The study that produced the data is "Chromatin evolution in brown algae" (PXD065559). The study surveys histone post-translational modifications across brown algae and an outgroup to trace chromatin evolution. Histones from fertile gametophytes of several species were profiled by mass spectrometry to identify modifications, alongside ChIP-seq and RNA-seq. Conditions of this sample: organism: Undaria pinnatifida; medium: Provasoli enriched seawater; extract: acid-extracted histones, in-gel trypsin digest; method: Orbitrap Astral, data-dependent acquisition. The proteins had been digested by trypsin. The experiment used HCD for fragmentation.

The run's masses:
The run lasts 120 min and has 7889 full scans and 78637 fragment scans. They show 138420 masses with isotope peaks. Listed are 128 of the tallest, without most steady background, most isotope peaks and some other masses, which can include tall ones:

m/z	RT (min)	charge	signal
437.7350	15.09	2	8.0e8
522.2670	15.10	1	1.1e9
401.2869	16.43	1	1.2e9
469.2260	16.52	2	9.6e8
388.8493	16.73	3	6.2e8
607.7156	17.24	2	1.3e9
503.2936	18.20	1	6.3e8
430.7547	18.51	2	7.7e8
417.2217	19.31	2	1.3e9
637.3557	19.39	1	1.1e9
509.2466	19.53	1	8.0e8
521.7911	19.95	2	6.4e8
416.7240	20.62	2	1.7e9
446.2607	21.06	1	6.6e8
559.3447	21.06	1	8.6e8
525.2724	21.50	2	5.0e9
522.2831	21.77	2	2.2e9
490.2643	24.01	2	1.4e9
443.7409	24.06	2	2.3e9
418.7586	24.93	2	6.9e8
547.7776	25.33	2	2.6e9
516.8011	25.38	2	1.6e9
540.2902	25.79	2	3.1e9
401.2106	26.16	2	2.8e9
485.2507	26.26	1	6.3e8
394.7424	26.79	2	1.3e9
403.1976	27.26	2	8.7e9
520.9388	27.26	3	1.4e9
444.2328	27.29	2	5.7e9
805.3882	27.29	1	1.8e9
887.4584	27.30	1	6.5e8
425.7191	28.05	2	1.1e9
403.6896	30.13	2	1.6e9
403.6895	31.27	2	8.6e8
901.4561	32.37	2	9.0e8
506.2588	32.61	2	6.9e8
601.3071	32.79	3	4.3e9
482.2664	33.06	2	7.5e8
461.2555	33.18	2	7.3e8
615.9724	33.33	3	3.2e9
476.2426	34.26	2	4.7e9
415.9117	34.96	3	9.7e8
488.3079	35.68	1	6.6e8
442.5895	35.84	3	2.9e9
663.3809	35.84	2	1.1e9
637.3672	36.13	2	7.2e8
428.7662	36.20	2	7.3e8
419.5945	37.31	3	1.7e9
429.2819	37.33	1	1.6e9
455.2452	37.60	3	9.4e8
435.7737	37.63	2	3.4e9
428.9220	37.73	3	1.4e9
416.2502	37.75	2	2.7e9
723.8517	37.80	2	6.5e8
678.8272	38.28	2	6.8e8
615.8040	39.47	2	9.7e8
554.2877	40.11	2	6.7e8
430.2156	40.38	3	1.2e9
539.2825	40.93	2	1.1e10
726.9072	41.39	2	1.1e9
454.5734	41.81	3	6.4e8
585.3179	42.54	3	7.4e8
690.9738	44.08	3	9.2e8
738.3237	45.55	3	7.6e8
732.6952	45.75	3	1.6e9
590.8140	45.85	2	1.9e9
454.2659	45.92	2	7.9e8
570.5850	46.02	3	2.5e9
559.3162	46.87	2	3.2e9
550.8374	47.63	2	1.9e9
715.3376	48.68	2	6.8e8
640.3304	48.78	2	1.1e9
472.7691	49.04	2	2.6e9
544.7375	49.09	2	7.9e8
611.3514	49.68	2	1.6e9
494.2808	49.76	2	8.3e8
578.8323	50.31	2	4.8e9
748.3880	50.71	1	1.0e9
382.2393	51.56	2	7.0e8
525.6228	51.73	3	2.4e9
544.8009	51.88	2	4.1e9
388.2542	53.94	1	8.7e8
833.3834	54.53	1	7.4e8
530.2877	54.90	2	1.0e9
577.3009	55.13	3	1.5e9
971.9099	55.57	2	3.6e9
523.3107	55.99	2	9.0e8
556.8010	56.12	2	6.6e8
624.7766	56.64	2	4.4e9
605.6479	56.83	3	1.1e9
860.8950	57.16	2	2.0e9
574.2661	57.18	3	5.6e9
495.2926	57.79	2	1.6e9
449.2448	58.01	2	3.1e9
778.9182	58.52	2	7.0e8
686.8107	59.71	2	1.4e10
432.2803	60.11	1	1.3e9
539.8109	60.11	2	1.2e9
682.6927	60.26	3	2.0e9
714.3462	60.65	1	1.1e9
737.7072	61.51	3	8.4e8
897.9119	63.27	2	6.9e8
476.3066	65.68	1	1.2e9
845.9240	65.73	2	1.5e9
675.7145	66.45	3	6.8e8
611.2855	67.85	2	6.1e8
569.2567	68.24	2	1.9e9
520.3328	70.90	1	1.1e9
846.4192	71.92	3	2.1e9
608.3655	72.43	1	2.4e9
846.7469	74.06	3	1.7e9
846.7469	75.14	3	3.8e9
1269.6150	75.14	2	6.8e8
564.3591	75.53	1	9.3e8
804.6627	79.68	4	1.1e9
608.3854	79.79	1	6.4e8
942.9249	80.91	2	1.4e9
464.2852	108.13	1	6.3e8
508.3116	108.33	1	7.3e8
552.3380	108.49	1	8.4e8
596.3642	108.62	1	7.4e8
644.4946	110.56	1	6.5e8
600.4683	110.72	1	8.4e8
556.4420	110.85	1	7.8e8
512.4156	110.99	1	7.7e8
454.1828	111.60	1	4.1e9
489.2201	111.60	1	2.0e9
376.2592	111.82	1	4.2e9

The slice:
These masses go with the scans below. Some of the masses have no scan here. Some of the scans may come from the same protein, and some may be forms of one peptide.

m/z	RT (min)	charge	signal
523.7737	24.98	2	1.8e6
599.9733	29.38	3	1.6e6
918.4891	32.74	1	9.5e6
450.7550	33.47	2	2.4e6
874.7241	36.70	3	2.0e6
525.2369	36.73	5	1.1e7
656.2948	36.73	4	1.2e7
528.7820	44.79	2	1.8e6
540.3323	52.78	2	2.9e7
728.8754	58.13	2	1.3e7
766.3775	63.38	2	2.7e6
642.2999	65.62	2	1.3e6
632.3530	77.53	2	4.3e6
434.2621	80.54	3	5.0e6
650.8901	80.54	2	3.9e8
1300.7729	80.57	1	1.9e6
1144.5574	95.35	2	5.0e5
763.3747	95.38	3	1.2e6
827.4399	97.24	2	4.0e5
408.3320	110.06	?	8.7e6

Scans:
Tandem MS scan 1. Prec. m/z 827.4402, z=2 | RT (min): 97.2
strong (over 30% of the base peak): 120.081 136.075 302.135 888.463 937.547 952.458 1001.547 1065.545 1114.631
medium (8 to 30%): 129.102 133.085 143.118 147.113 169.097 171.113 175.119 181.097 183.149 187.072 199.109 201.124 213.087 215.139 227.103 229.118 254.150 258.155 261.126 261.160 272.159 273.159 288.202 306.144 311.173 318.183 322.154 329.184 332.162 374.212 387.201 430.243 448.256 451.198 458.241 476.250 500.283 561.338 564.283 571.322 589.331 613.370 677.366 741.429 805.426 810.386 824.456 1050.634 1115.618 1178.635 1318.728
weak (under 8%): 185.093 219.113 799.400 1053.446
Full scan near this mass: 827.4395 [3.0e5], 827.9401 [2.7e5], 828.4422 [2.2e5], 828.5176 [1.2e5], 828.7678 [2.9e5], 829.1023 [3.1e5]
Plausible peptides: {"GLTGFLLM(ox)QLLEM(ox)R": "99%"}
Peak annotations:
Imm-F 120.081
a2 143.118
b2 171.113
y1 175.119
internal LT 215.139
b3-H2O 254.150
y2-CH4SO 258.155
internal LM(ox) 261.126
internal FL 261.160
b3 272.159
internal TGF 306.144
b4-H2O 311.173
internal GFL 318.183
y2 322.154
b4 329.184
internal LLM(ox) 374.212
y3-CH4SO 387.201
a5 448.256
y3 451.198
b5-H2O 458.241
b5 476.250
y4-CH4SO 500.283
a6 561.338
y4 564.283
b6-H2O 571.322
b6 589.331
y5-CH4SO 613.370
y5 677.366
y6-CH4SO 741.429
y6 805.426
y7-CH4SO 888.463
y7 952.458
y8-CH4SO 1001.547
y8 1065.545
y9-CH4SO 1114.631
y9 1178.635
y11-CH4SO 1318.728

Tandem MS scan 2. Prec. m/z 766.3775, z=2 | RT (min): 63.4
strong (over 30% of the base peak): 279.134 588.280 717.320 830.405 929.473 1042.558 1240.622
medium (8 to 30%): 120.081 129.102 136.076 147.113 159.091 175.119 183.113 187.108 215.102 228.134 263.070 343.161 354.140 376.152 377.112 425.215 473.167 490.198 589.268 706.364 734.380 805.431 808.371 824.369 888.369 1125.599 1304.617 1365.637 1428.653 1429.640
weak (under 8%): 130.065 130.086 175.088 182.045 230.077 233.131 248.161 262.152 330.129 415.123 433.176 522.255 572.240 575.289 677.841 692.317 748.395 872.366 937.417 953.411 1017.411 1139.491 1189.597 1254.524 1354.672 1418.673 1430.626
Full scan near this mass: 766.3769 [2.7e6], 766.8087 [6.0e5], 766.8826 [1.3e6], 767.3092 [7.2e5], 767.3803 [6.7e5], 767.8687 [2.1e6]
Plausible peptides: {"INDM(ox)LVIEYYSR": "99%"}
Peak annotations:
Imm-Y 136.076
y1 175.119
b2 228.134
internal ND 230.077
y2 262.152
internal DM(ox) 263.070
b3 343.161
internal DM(ox)L 376.152
internal NDM(ox) 377.112
y3 425.215
b4-NH3 473.167
b4 490.198
y4 588.280
y5 717.320
parent-CH4SO++ 734.380
y6 830.405
y7 929.473
y8 1042.558
y9-CH4SO 1125.599
y9 1189.597
y10-CH4SO 1240.622
y10 1304.617
y11-CH4SO 1354.672
y11 1418.673

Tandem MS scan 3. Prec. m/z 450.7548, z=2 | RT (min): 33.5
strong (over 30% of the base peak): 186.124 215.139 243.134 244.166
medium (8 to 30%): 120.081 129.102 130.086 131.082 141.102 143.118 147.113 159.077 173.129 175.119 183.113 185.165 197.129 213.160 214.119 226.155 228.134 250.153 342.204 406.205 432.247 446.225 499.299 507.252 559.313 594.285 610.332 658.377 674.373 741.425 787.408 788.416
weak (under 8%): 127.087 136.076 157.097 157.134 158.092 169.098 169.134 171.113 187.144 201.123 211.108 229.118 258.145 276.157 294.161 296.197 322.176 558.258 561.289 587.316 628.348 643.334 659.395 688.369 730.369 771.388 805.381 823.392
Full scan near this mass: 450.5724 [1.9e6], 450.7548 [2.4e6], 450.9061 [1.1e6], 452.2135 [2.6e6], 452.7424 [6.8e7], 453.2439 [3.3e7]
Plausible peptides: {"LEVISDPK": "99%"}
Peak annotations:
y1-H2O 129.102
y1-NH3 130.086
y1 147.113
a2 215.139
y2-H2O 226.155
b2 243.134
y2 244.166
b3 342.204
y4 446.225
y5 559.313
y6 658.377

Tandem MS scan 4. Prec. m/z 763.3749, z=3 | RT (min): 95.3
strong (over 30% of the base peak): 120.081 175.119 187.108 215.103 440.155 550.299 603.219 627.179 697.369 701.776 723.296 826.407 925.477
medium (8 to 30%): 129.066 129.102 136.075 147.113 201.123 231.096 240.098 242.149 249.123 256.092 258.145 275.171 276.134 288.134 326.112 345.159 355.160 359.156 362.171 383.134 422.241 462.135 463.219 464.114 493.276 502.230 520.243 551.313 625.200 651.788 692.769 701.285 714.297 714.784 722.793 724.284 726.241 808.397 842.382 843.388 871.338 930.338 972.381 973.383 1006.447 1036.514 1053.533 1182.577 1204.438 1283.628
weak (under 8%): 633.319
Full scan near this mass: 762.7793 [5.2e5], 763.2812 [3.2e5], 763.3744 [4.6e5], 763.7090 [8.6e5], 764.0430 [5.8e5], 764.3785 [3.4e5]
Plausible peptides: {"DVFTGIGSEVTEQVEFGAFQK": "99%"}
Peak annotations:
Imm-F 120.081
internal GA 129.066
y1-H2O 129.102
y1 147.113
a2 187.108
internal VT 201.123
b2 215.103
internal TE 231.096
internal FT 249.123
y2-NH3 258.145
y2 275.171
internal FQ 276.134
internal TEQ 359.156
b3 362.171
y3 422.241
b4 463.219
y4 493.276
b5-H2O 502.230
b5 520.243
y5 550.299
b6 633.319
y6 697.369
y7-H2O 808.397
y7 826.407
y8 925.477
y9-NH3 1036.514
y9 1053.533
y10 1182.577
y11 1283.628

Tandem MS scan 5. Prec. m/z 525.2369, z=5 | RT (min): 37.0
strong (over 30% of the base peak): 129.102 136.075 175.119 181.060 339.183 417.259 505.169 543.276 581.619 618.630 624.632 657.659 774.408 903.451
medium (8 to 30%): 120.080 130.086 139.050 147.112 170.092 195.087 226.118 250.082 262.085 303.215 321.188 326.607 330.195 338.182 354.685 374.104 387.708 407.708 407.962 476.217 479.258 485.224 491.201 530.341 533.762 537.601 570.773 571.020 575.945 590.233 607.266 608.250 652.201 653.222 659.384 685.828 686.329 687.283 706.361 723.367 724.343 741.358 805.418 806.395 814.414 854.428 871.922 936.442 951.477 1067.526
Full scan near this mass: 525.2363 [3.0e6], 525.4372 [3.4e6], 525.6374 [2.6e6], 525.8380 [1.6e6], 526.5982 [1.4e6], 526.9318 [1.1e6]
Plausible peptides: {"NM(ox)QDM(ox)VEDYRNKYEDEINKR": "99%"}
Peak annotations:
Imm-Y 136.075
y1 175.119
b2 262.085
y2 303.215
y5-H2O++ 321.188
y5++ 330.195
y6++ 387.708
y3 417.259
b4 505.169
y4 530.341
y8++ 533.762
y12+++ 543.276
y13+++ 581.619
y14+++ 624.632
b5 652.201
y15+++ 657.659
y5 659.384
y6 774.408
y12++ 814.414
y13++ 871.922
y7 903.451
y14++ 936.442

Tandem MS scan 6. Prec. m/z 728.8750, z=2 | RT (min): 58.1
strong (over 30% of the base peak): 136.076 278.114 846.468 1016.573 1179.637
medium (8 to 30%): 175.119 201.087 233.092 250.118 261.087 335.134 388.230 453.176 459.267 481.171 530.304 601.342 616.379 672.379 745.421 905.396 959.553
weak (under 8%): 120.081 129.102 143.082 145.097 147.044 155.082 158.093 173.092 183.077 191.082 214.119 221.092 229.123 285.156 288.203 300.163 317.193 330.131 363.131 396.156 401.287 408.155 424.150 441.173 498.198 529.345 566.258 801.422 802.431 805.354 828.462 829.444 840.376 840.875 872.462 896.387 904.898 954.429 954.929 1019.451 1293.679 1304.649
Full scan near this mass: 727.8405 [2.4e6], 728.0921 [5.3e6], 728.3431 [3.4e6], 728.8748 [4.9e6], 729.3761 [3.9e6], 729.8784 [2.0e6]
Plausible peptides: {"YNYGITESQLLR": "99%"}
Peak annotations:
Imm-Y 136.076
y1-NH3 158.093
y1 175.119
internal YG 221.092
a2 250.118
b2-NH3 261.087
b2 278.114
y2 288.203
internal NYG 335.134
y3 401.287
b3-NH3 424.150
b3 441.173
b4-NH3 481.171
b4 498.198
y4 529.345
y5 616.379
y6 745.421
y7-H2O 828.462
y7-NH3 829.444
y7 846.468
y8 959.553
y9 1016.573
y10 1179.637
y11 1293.679

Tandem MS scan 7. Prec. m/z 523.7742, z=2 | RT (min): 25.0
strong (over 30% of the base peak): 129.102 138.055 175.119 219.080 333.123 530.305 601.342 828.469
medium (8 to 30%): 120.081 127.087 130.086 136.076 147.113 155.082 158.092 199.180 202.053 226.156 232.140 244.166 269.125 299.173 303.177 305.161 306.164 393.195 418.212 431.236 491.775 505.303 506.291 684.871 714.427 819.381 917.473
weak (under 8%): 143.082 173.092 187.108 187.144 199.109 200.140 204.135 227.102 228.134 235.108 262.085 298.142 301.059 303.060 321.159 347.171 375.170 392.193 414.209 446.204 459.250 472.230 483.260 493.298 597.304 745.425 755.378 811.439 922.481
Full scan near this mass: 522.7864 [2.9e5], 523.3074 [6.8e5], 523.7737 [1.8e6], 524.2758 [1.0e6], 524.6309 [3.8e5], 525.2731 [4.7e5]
Plausible peptides: {"AM(ox)NLAVQAGR": "99%"}
Peak annotations:
b2-CH4SO 155.082
y1-NH3 158.092
y1 175.119
internal NL-CO 200.140
b2 219.080
internal NL 228.134
y2 232.140
internal M(ox)N 262.085
b3-CH4SO 269.125
internal NLA 299.173
y3 303.177
b3 333.123
internal M(ox)NL 375.170
y4-NH3 414.209
a4 418.212
y4 431.236
b4 446.204
parent-CH4SO++ 491.775
y5 530.305
y6 601.342
y7 714.427
y8-NH3 811.439
y8 828.469

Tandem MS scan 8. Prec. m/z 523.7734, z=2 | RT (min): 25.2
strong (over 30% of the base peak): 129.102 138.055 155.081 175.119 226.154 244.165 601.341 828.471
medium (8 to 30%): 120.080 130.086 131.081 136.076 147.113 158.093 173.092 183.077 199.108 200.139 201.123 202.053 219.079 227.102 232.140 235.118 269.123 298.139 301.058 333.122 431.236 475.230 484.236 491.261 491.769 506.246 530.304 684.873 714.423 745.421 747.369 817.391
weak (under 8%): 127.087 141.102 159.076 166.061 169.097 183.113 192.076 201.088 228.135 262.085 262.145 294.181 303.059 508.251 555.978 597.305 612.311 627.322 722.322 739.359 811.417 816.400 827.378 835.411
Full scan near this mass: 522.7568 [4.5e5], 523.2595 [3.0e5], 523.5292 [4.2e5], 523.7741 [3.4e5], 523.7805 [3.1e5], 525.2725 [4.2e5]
Same precursor as scan 7 and at about the same time. The peaks in common include that scan's b3, y1, y2, y4, y5, y6, y7 and y8.
Plausible peptides: {"AM(ox)NLAVQAGR": "99%"}
Peak annotations:
b2-CH4SO 155.081
y1-NH3 158.093
y1 175.119
b2 219.079
y2 232.140
b3-CH4SO 269.123
b3 333.122
y4 431.236
y5 530.304
y6 601.341
y7 714.423
y8 828.471

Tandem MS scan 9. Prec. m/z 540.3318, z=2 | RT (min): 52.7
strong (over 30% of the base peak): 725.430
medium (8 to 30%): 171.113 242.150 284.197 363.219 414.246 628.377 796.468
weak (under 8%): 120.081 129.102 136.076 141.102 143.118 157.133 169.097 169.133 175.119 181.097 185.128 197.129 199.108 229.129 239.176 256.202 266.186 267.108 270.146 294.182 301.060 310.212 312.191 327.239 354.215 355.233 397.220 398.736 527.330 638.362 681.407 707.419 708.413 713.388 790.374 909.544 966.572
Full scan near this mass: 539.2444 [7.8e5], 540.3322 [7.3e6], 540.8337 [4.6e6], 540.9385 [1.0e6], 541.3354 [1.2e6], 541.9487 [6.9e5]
Plausible peptides: {"LGLAPTIPAAR": "99%"}
Peak annotations:
internal AP-CO 141.102
a2 143.118
internal LA-CO 157.133
internal AP 169.097
b2 171.113
y1 175.119
internal PT-H2O 181.097
internal LA 185.128
internal PT 199.108
y2-NH3 229.129
internal GLA 242.150
a3 256.202
b3-H2O 266.186
internal APT 270.146
b3 284.197
internal PTI-H2O 294.182
internal PTI 312.191
a4 327.239
y7-H2O++ 354.215
b4 355.233
y7++ 363.219
y4-NH3 397.220
y8++ 398.736
y4 414.246
y5 527.330
y6 628.377
y7-H2O 707.419
y7 725.430
y8 796.468
y9 909.544
y10 966.572

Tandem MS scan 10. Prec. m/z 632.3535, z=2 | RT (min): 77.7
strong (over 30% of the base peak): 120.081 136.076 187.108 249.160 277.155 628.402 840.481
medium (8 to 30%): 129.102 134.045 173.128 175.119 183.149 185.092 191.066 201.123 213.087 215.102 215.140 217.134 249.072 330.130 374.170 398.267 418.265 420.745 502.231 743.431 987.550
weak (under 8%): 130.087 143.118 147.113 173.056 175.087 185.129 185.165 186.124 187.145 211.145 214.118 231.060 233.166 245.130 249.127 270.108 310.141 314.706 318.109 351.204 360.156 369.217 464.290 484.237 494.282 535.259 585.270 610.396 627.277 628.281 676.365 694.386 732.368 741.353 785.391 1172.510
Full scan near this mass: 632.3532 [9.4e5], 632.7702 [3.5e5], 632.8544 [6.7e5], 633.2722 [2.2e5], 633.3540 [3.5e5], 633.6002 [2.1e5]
Plausible peptides: {"YLFPDPIGTLK": "99%"}
Peak annotations:
Imm-F 120.081
y1-H2O 129.102
y1-NH3 130.087
Imm-Y 136.076
y1 147.113
internal PI-CO 183.149
internal PD-CO 185.092
internal TL-CO 187.145
internal PI 211.145
internal PD 213.087
internal TL 215.140
internal FP-CO 217.134
internal FP 245.130
a2 249.160
b2 277.155
internal PDP 310.141
y6++ 314.706
internal FPD 360.156
y4 418.265
y8++ 420.745
y9++ 494.282
y6-H2O 610.396
y6 628.402
y7 743.431
y8 840.481
y9 987.550

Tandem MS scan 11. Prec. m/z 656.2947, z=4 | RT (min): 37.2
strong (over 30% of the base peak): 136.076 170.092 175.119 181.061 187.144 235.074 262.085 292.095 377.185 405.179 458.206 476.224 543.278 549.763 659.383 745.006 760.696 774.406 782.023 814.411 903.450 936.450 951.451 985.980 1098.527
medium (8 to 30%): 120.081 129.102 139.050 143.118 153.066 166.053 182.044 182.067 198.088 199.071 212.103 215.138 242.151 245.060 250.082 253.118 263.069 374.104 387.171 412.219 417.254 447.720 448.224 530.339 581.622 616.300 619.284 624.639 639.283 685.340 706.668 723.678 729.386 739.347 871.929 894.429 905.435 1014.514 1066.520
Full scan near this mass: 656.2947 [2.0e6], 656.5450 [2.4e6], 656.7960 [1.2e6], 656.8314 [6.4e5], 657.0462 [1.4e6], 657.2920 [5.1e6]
The same neutral mass as scan 5, at another charge and at about the same time. The peaks in common include scan 5's y6, y7, y12++, y12+++, y13++, y13+++, y14++ and y14+++.
Plausible peptides: {"NM(ox)QDM(ox)VEDYRNKYEDEINKR": "99%"}
Peak annotations:
Imm-Y 136.076
y1 175.119
b2-CH4SO 198.088
b2-NH3 245.060
b2 262.085
y3 417.254
y4 530.339
y12+++ 543.278
y13+++ 581.622
y14+++ 624.639
y5 659.383
y16+++ 706.668
y17+++ 745.006
y6 774.406
y12++ 814.411
y13++ 871.929
y7 903.450
y14++ 936.450
y15++ 985.980
y8 1066.520

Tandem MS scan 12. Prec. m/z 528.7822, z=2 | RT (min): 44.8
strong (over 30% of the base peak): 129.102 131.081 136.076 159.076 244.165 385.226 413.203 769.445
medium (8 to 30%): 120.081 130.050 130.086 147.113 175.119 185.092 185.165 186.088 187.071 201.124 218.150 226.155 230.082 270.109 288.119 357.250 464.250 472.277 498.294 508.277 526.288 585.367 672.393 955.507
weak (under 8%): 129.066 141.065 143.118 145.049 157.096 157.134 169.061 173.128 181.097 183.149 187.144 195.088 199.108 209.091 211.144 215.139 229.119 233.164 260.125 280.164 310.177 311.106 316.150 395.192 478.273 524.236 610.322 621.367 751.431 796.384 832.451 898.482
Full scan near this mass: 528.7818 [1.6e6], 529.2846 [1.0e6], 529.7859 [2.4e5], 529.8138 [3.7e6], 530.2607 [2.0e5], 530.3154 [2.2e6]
Plausible peptides: {"TGEPSLDLPK": "99%"}
Peak annotations:
y1-H2O 129.102
y1-NH3 130.086
a2 131.081
b2-H2O 141.065
y1 147.113
internal PS-CO 157.096
b2 159.076
internal GE-H2O 169.061
internal SL-CO 173.128
internal LP-CO 183.149
internal PS 185.092
internal GE 187.071
internal SL 201.124
internal LP 211.144
y2-H2O 226.155
internal LD 229.119
y2 244.165
a3 260.125
b3-H2O 270.109
b3 288.119
internal SLD 316.150
y3 357.250
y7++ 385.226
internal PSLD 413.203
y4 472.277
internal PSLDL 526.288
y6 672.393
y7-H2O 751.431
y7 769.445
y8 898.482
y9 955.507

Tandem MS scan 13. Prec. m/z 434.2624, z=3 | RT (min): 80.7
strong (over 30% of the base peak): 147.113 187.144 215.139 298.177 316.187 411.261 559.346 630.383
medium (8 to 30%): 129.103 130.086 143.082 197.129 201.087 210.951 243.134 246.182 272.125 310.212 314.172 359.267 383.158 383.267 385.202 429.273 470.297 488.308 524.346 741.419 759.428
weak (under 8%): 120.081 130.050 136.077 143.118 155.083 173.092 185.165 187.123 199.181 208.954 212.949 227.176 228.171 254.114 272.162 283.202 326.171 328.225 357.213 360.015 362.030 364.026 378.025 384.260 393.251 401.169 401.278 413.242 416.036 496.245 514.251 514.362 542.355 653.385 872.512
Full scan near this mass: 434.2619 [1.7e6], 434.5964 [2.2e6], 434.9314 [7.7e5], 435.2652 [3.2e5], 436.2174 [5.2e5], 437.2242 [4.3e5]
Plausible peptides: {"TLTLLEAAELVK": "99%"}
Peak annotations:
y1-H2O 129.103
y1-NH3 130.086
internal AA 143.082
y1 147.113
internal EA-CO 173.092
a2 187.144
b2-H2O 197.129
internal LL-CO 199.181
internal EA 201.087
b2 215.139
internal LL 227.176
y2-H2O 228.171
internal LE 243.134
y2 246.182
internal EAA-H2O 254.114
internal EAA 272.125
b3-H2O 298.177
internal LTL-H2O 310.212
internal LEA 314.172
b3 316.187
internal LTL 328.225
y3 359.267
internal EAAE 401.169
a4 401.278
b4-H2O 411.261
internal AELV 413.242
b4 429.273
y4-H2O 470.297
y4 488.308
a5 514.362
b5-H2O 524.346
b5 542.355
y5 559.346
y6 630.383
b6-H2O 653.385
y7-H2O 741.419
y7 759.428
y8 872.512

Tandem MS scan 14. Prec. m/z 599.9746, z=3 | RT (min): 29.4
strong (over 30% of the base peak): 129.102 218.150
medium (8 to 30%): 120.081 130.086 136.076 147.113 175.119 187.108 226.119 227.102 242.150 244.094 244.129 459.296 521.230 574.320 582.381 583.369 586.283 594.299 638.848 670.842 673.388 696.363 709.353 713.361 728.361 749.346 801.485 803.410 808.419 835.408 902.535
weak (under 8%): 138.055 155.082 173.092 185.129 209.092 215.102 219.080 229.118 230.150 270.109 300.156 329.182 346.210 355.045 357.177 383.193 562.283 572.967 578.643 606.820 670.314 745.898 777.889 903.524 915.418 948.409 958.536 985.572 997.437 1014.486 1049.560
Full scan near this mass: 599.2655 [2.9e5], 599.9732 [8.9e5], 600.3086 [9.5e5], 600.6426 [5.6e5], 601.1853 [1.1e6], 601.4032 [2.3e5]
Plausible peptides: {"KDVDGAYM(ox)TKVDLQAK": "99%"}
Peak annotations:
y1-H2O 129.102
y1-NH3 130.086
Imm-Y 136.076
y1 147.113
internal DV-CO 187.108
internal DV 215.102
y2 218.150
b2-H2O 226.119
b2-NH3 227.102
internal DL 229.118
y4++ 230.150
internal LQ 242.150
internal DGA 244.094
b2 244.129
y3-NH3 329.182
y3 346.210
internal DLQ 357.177
y4 459.296
y5 574.320
parent-CH4SO+++ 578.643
b6 586.283
parent-NH3+++ 594.299
y10++ 606.820
y12-CH4SO++ 638.848
b12++ 670.314
y12++ 670.842
y6 673.388
y13-CH4SO++ 696.363
y13++ 728.361
y14-CH4SO++ 745.898
b7 749.346
y14++ 777.889
y7 801.485
y15-CH4SO++ 803.410
y15++ 835.408
y8 902.535
y9-CH4SO 985.572
b9 997.437
y9 1049.560

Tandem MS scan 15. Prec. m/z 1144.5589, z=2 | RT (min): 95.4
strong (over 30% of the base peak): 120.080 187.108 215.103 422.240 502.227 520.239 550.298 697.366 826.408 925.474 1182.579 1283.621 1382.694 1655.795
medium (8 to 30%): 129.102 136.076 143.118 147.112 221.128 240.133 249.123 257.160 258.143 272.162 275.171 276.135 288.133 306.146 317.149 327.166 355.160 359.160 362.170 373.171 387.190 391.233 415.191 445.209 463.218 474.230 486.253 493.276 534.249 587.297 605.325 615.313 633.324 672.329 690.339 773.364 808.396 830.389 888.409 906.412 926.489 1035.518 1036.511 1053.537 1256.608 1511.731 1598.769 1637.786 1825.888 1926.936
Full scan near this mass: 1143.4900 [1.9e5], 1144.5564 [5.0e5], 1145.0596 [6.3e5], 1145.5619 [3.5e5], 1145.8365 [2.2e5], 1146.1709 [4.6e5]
Same neutral mass as scan 4, at another charge and at about the same time. Shared peaks include that scan's y4, y5, y6, y7, y8, y9, y10 and y11.
Plausible peptides: {"DVFTGIGSEVTEQVEFGAFQK": "99%"}
Peak annotations:
Imm-F 120.080
y1-H2O 129.102
y1 147.112
a2 187.108
b2 215.103
internal FT-CO 221.128
internal FT 249.123
y2-H2O 257.160
y2-NH3 258.143
internal TGI 272.162
y2 275.171
internal FQ 276.135
internal FTG-H2O 288.133
internal FTG 306.146
b3 362.170
internal GSEV 373.171
internal IGSE 387.190
y3 422.240
b4-H2O 445.209
b4 463.218
y4 493.276
b5-H2O 502.227
b5 520.239
y5 550.298
a6 605.325
b6-H2O 615.313
b6 633.324
b7-H2O 672.329
b7 690.339
y6 697.366
y7-H2O 808.396
y7 826.408
b9-H2O 888.409
b9 906.412
y8 925.474
y9-H2O 1035.518
y9-NH3 1036.511
y9 1053.537
y10 1182.579
y11 1283.621
y12 1382.694
y13 1511.731
y14 1598.769
y15-H2O 1637.786
y15 1655.795
y17 1825.888
y18 1926.936

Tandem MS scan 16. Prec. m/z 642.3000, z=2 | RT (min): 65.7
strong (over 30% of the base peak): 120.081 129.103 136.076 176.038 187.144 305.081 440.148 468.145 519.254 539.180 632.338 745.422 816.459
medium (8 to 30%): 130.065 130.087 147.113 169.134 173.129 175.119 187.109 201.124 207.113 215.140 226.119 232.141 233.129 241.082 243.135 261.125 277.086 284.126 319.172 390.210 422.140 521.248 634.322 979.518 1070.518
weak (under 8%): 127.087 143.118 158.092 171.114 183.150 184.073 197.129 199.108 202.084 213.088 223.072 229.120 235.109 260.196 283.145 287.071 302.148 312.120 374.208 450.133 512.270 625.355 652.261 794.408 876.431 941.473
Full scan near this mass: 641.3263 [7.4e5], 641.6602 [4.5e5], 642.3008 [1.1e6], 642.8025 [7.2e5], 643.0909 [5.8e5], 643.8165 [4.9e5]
Plausible peptides: {"(ac)-M(ox)DYAIIEASGR": "99%"}
Peak annotations:
Imm-Y 136.076
y1-NH3 158.092
y1 175.119
internal YA-CO 207.113
internal IE-CO 215.140
y2 232.141
internal YA 235.109
b2-CH4SO 241.082
internal IE 243.135
a2 277.086
b2-H2O 287.071
y3-NH3 302.148
b2 305.081
y3 319.172
y4 390.210
a3 440.148
b3-H2O 450.133
b3 468.145
y5 519.254
b4 539.180
y6 632.338
b5 652.261
y7 745.422
y8 816.459
y9 979.518

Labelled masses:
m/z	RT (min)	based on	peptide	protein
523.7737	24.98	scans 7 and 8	AM(ox)NLAVQAGR	thiG
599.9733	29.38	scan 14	KDVDGAYM(ox)TKVDLQAK	KRT1 of Homo sapiens (or a close relative), a contaminant
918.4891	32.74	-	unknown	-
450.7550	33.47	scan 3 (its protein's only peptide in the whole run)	LEVISDPK	thiG (rests on one peptide)
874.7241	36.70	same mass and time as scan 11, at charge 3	NM(ox)QDM(ox)VEDYRNKYEDEINKR	KRT1 of Homo sapiens (or a close relative), a contaminant
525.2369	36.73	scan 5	NM(ox)QDM(ox)VEDYRNKYEDEINKR	KRT1 of Homo sapiens (or a close relative), a contaminant
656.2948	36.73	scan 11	NM(ox)QDM(ox)VEDYRNKYEDEINKR	KRT1 of Homo sapiens (or a close relative), a contaminant
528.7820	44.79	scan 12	TGEPSLDLPK	psbB
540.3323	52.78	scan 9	LGLAPTIPAAR	rps4
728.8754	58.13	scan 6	YNYGITESQLLR	rps4
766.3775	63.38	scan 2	INDM(ox)LVIEYYSR	rps4
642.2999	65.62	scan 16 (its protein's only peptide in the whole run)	(ac)-M(ox)DYAIIEASGR	rpl21.2 (rests on one peptide)
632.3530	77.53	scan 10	YLFPDPIGTLK	thiG
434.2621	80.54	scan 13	TLTLLEAAELVK	rpl12
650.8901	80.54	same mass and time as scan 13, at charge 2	TLTLLEAAELVK	rpl12
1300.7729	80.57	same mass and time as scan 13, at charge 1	TLTLLEAAELVK	rpl12
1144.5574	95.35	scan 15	DVFTGIGSEVTEQVEFGAFQK	psbB
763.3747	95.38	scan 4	DVFTGIGSEVTEQVEFGAFQK	psbB
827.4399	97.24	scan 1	GLTGFLLM(ox)QLLEM(ox)R	rps4
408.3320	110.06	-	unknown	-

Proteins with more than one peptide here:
- Scans 1, 2, 6 and 9: 4 peptides of 30S ribosomal protein S4 (rps4, A0A6B7IJ48, Scytosiphon promiscuus). These scans cover residues 54-65, 75-88, 96-106 and 191-202 of its 204 residues.
- Scans 4, 12 and 15: 2 peptides of Photosystem II CP47 reaction center protein (psbB, A0A6B7ILQ8, Scytosiphon promiscuus). These scans cover residues 129-138 and 478-498 of its 510 residues.
- Scans 5, 11 and 14: 2 peptides of Keratin, type II cytoskeletal 1 (KRT1, P04264, Homo sapiens), a common contaminant. These scans cover residues 258-277 and 289-304 of its 644 residues.
- Scans 7, 8 and 10: 2 peptides of Thiazole synthase (thiG, A0A0R6M3D2, Undaria pinnatifida). These scans cover residues 117-127 and 232-241 of its 272 residues.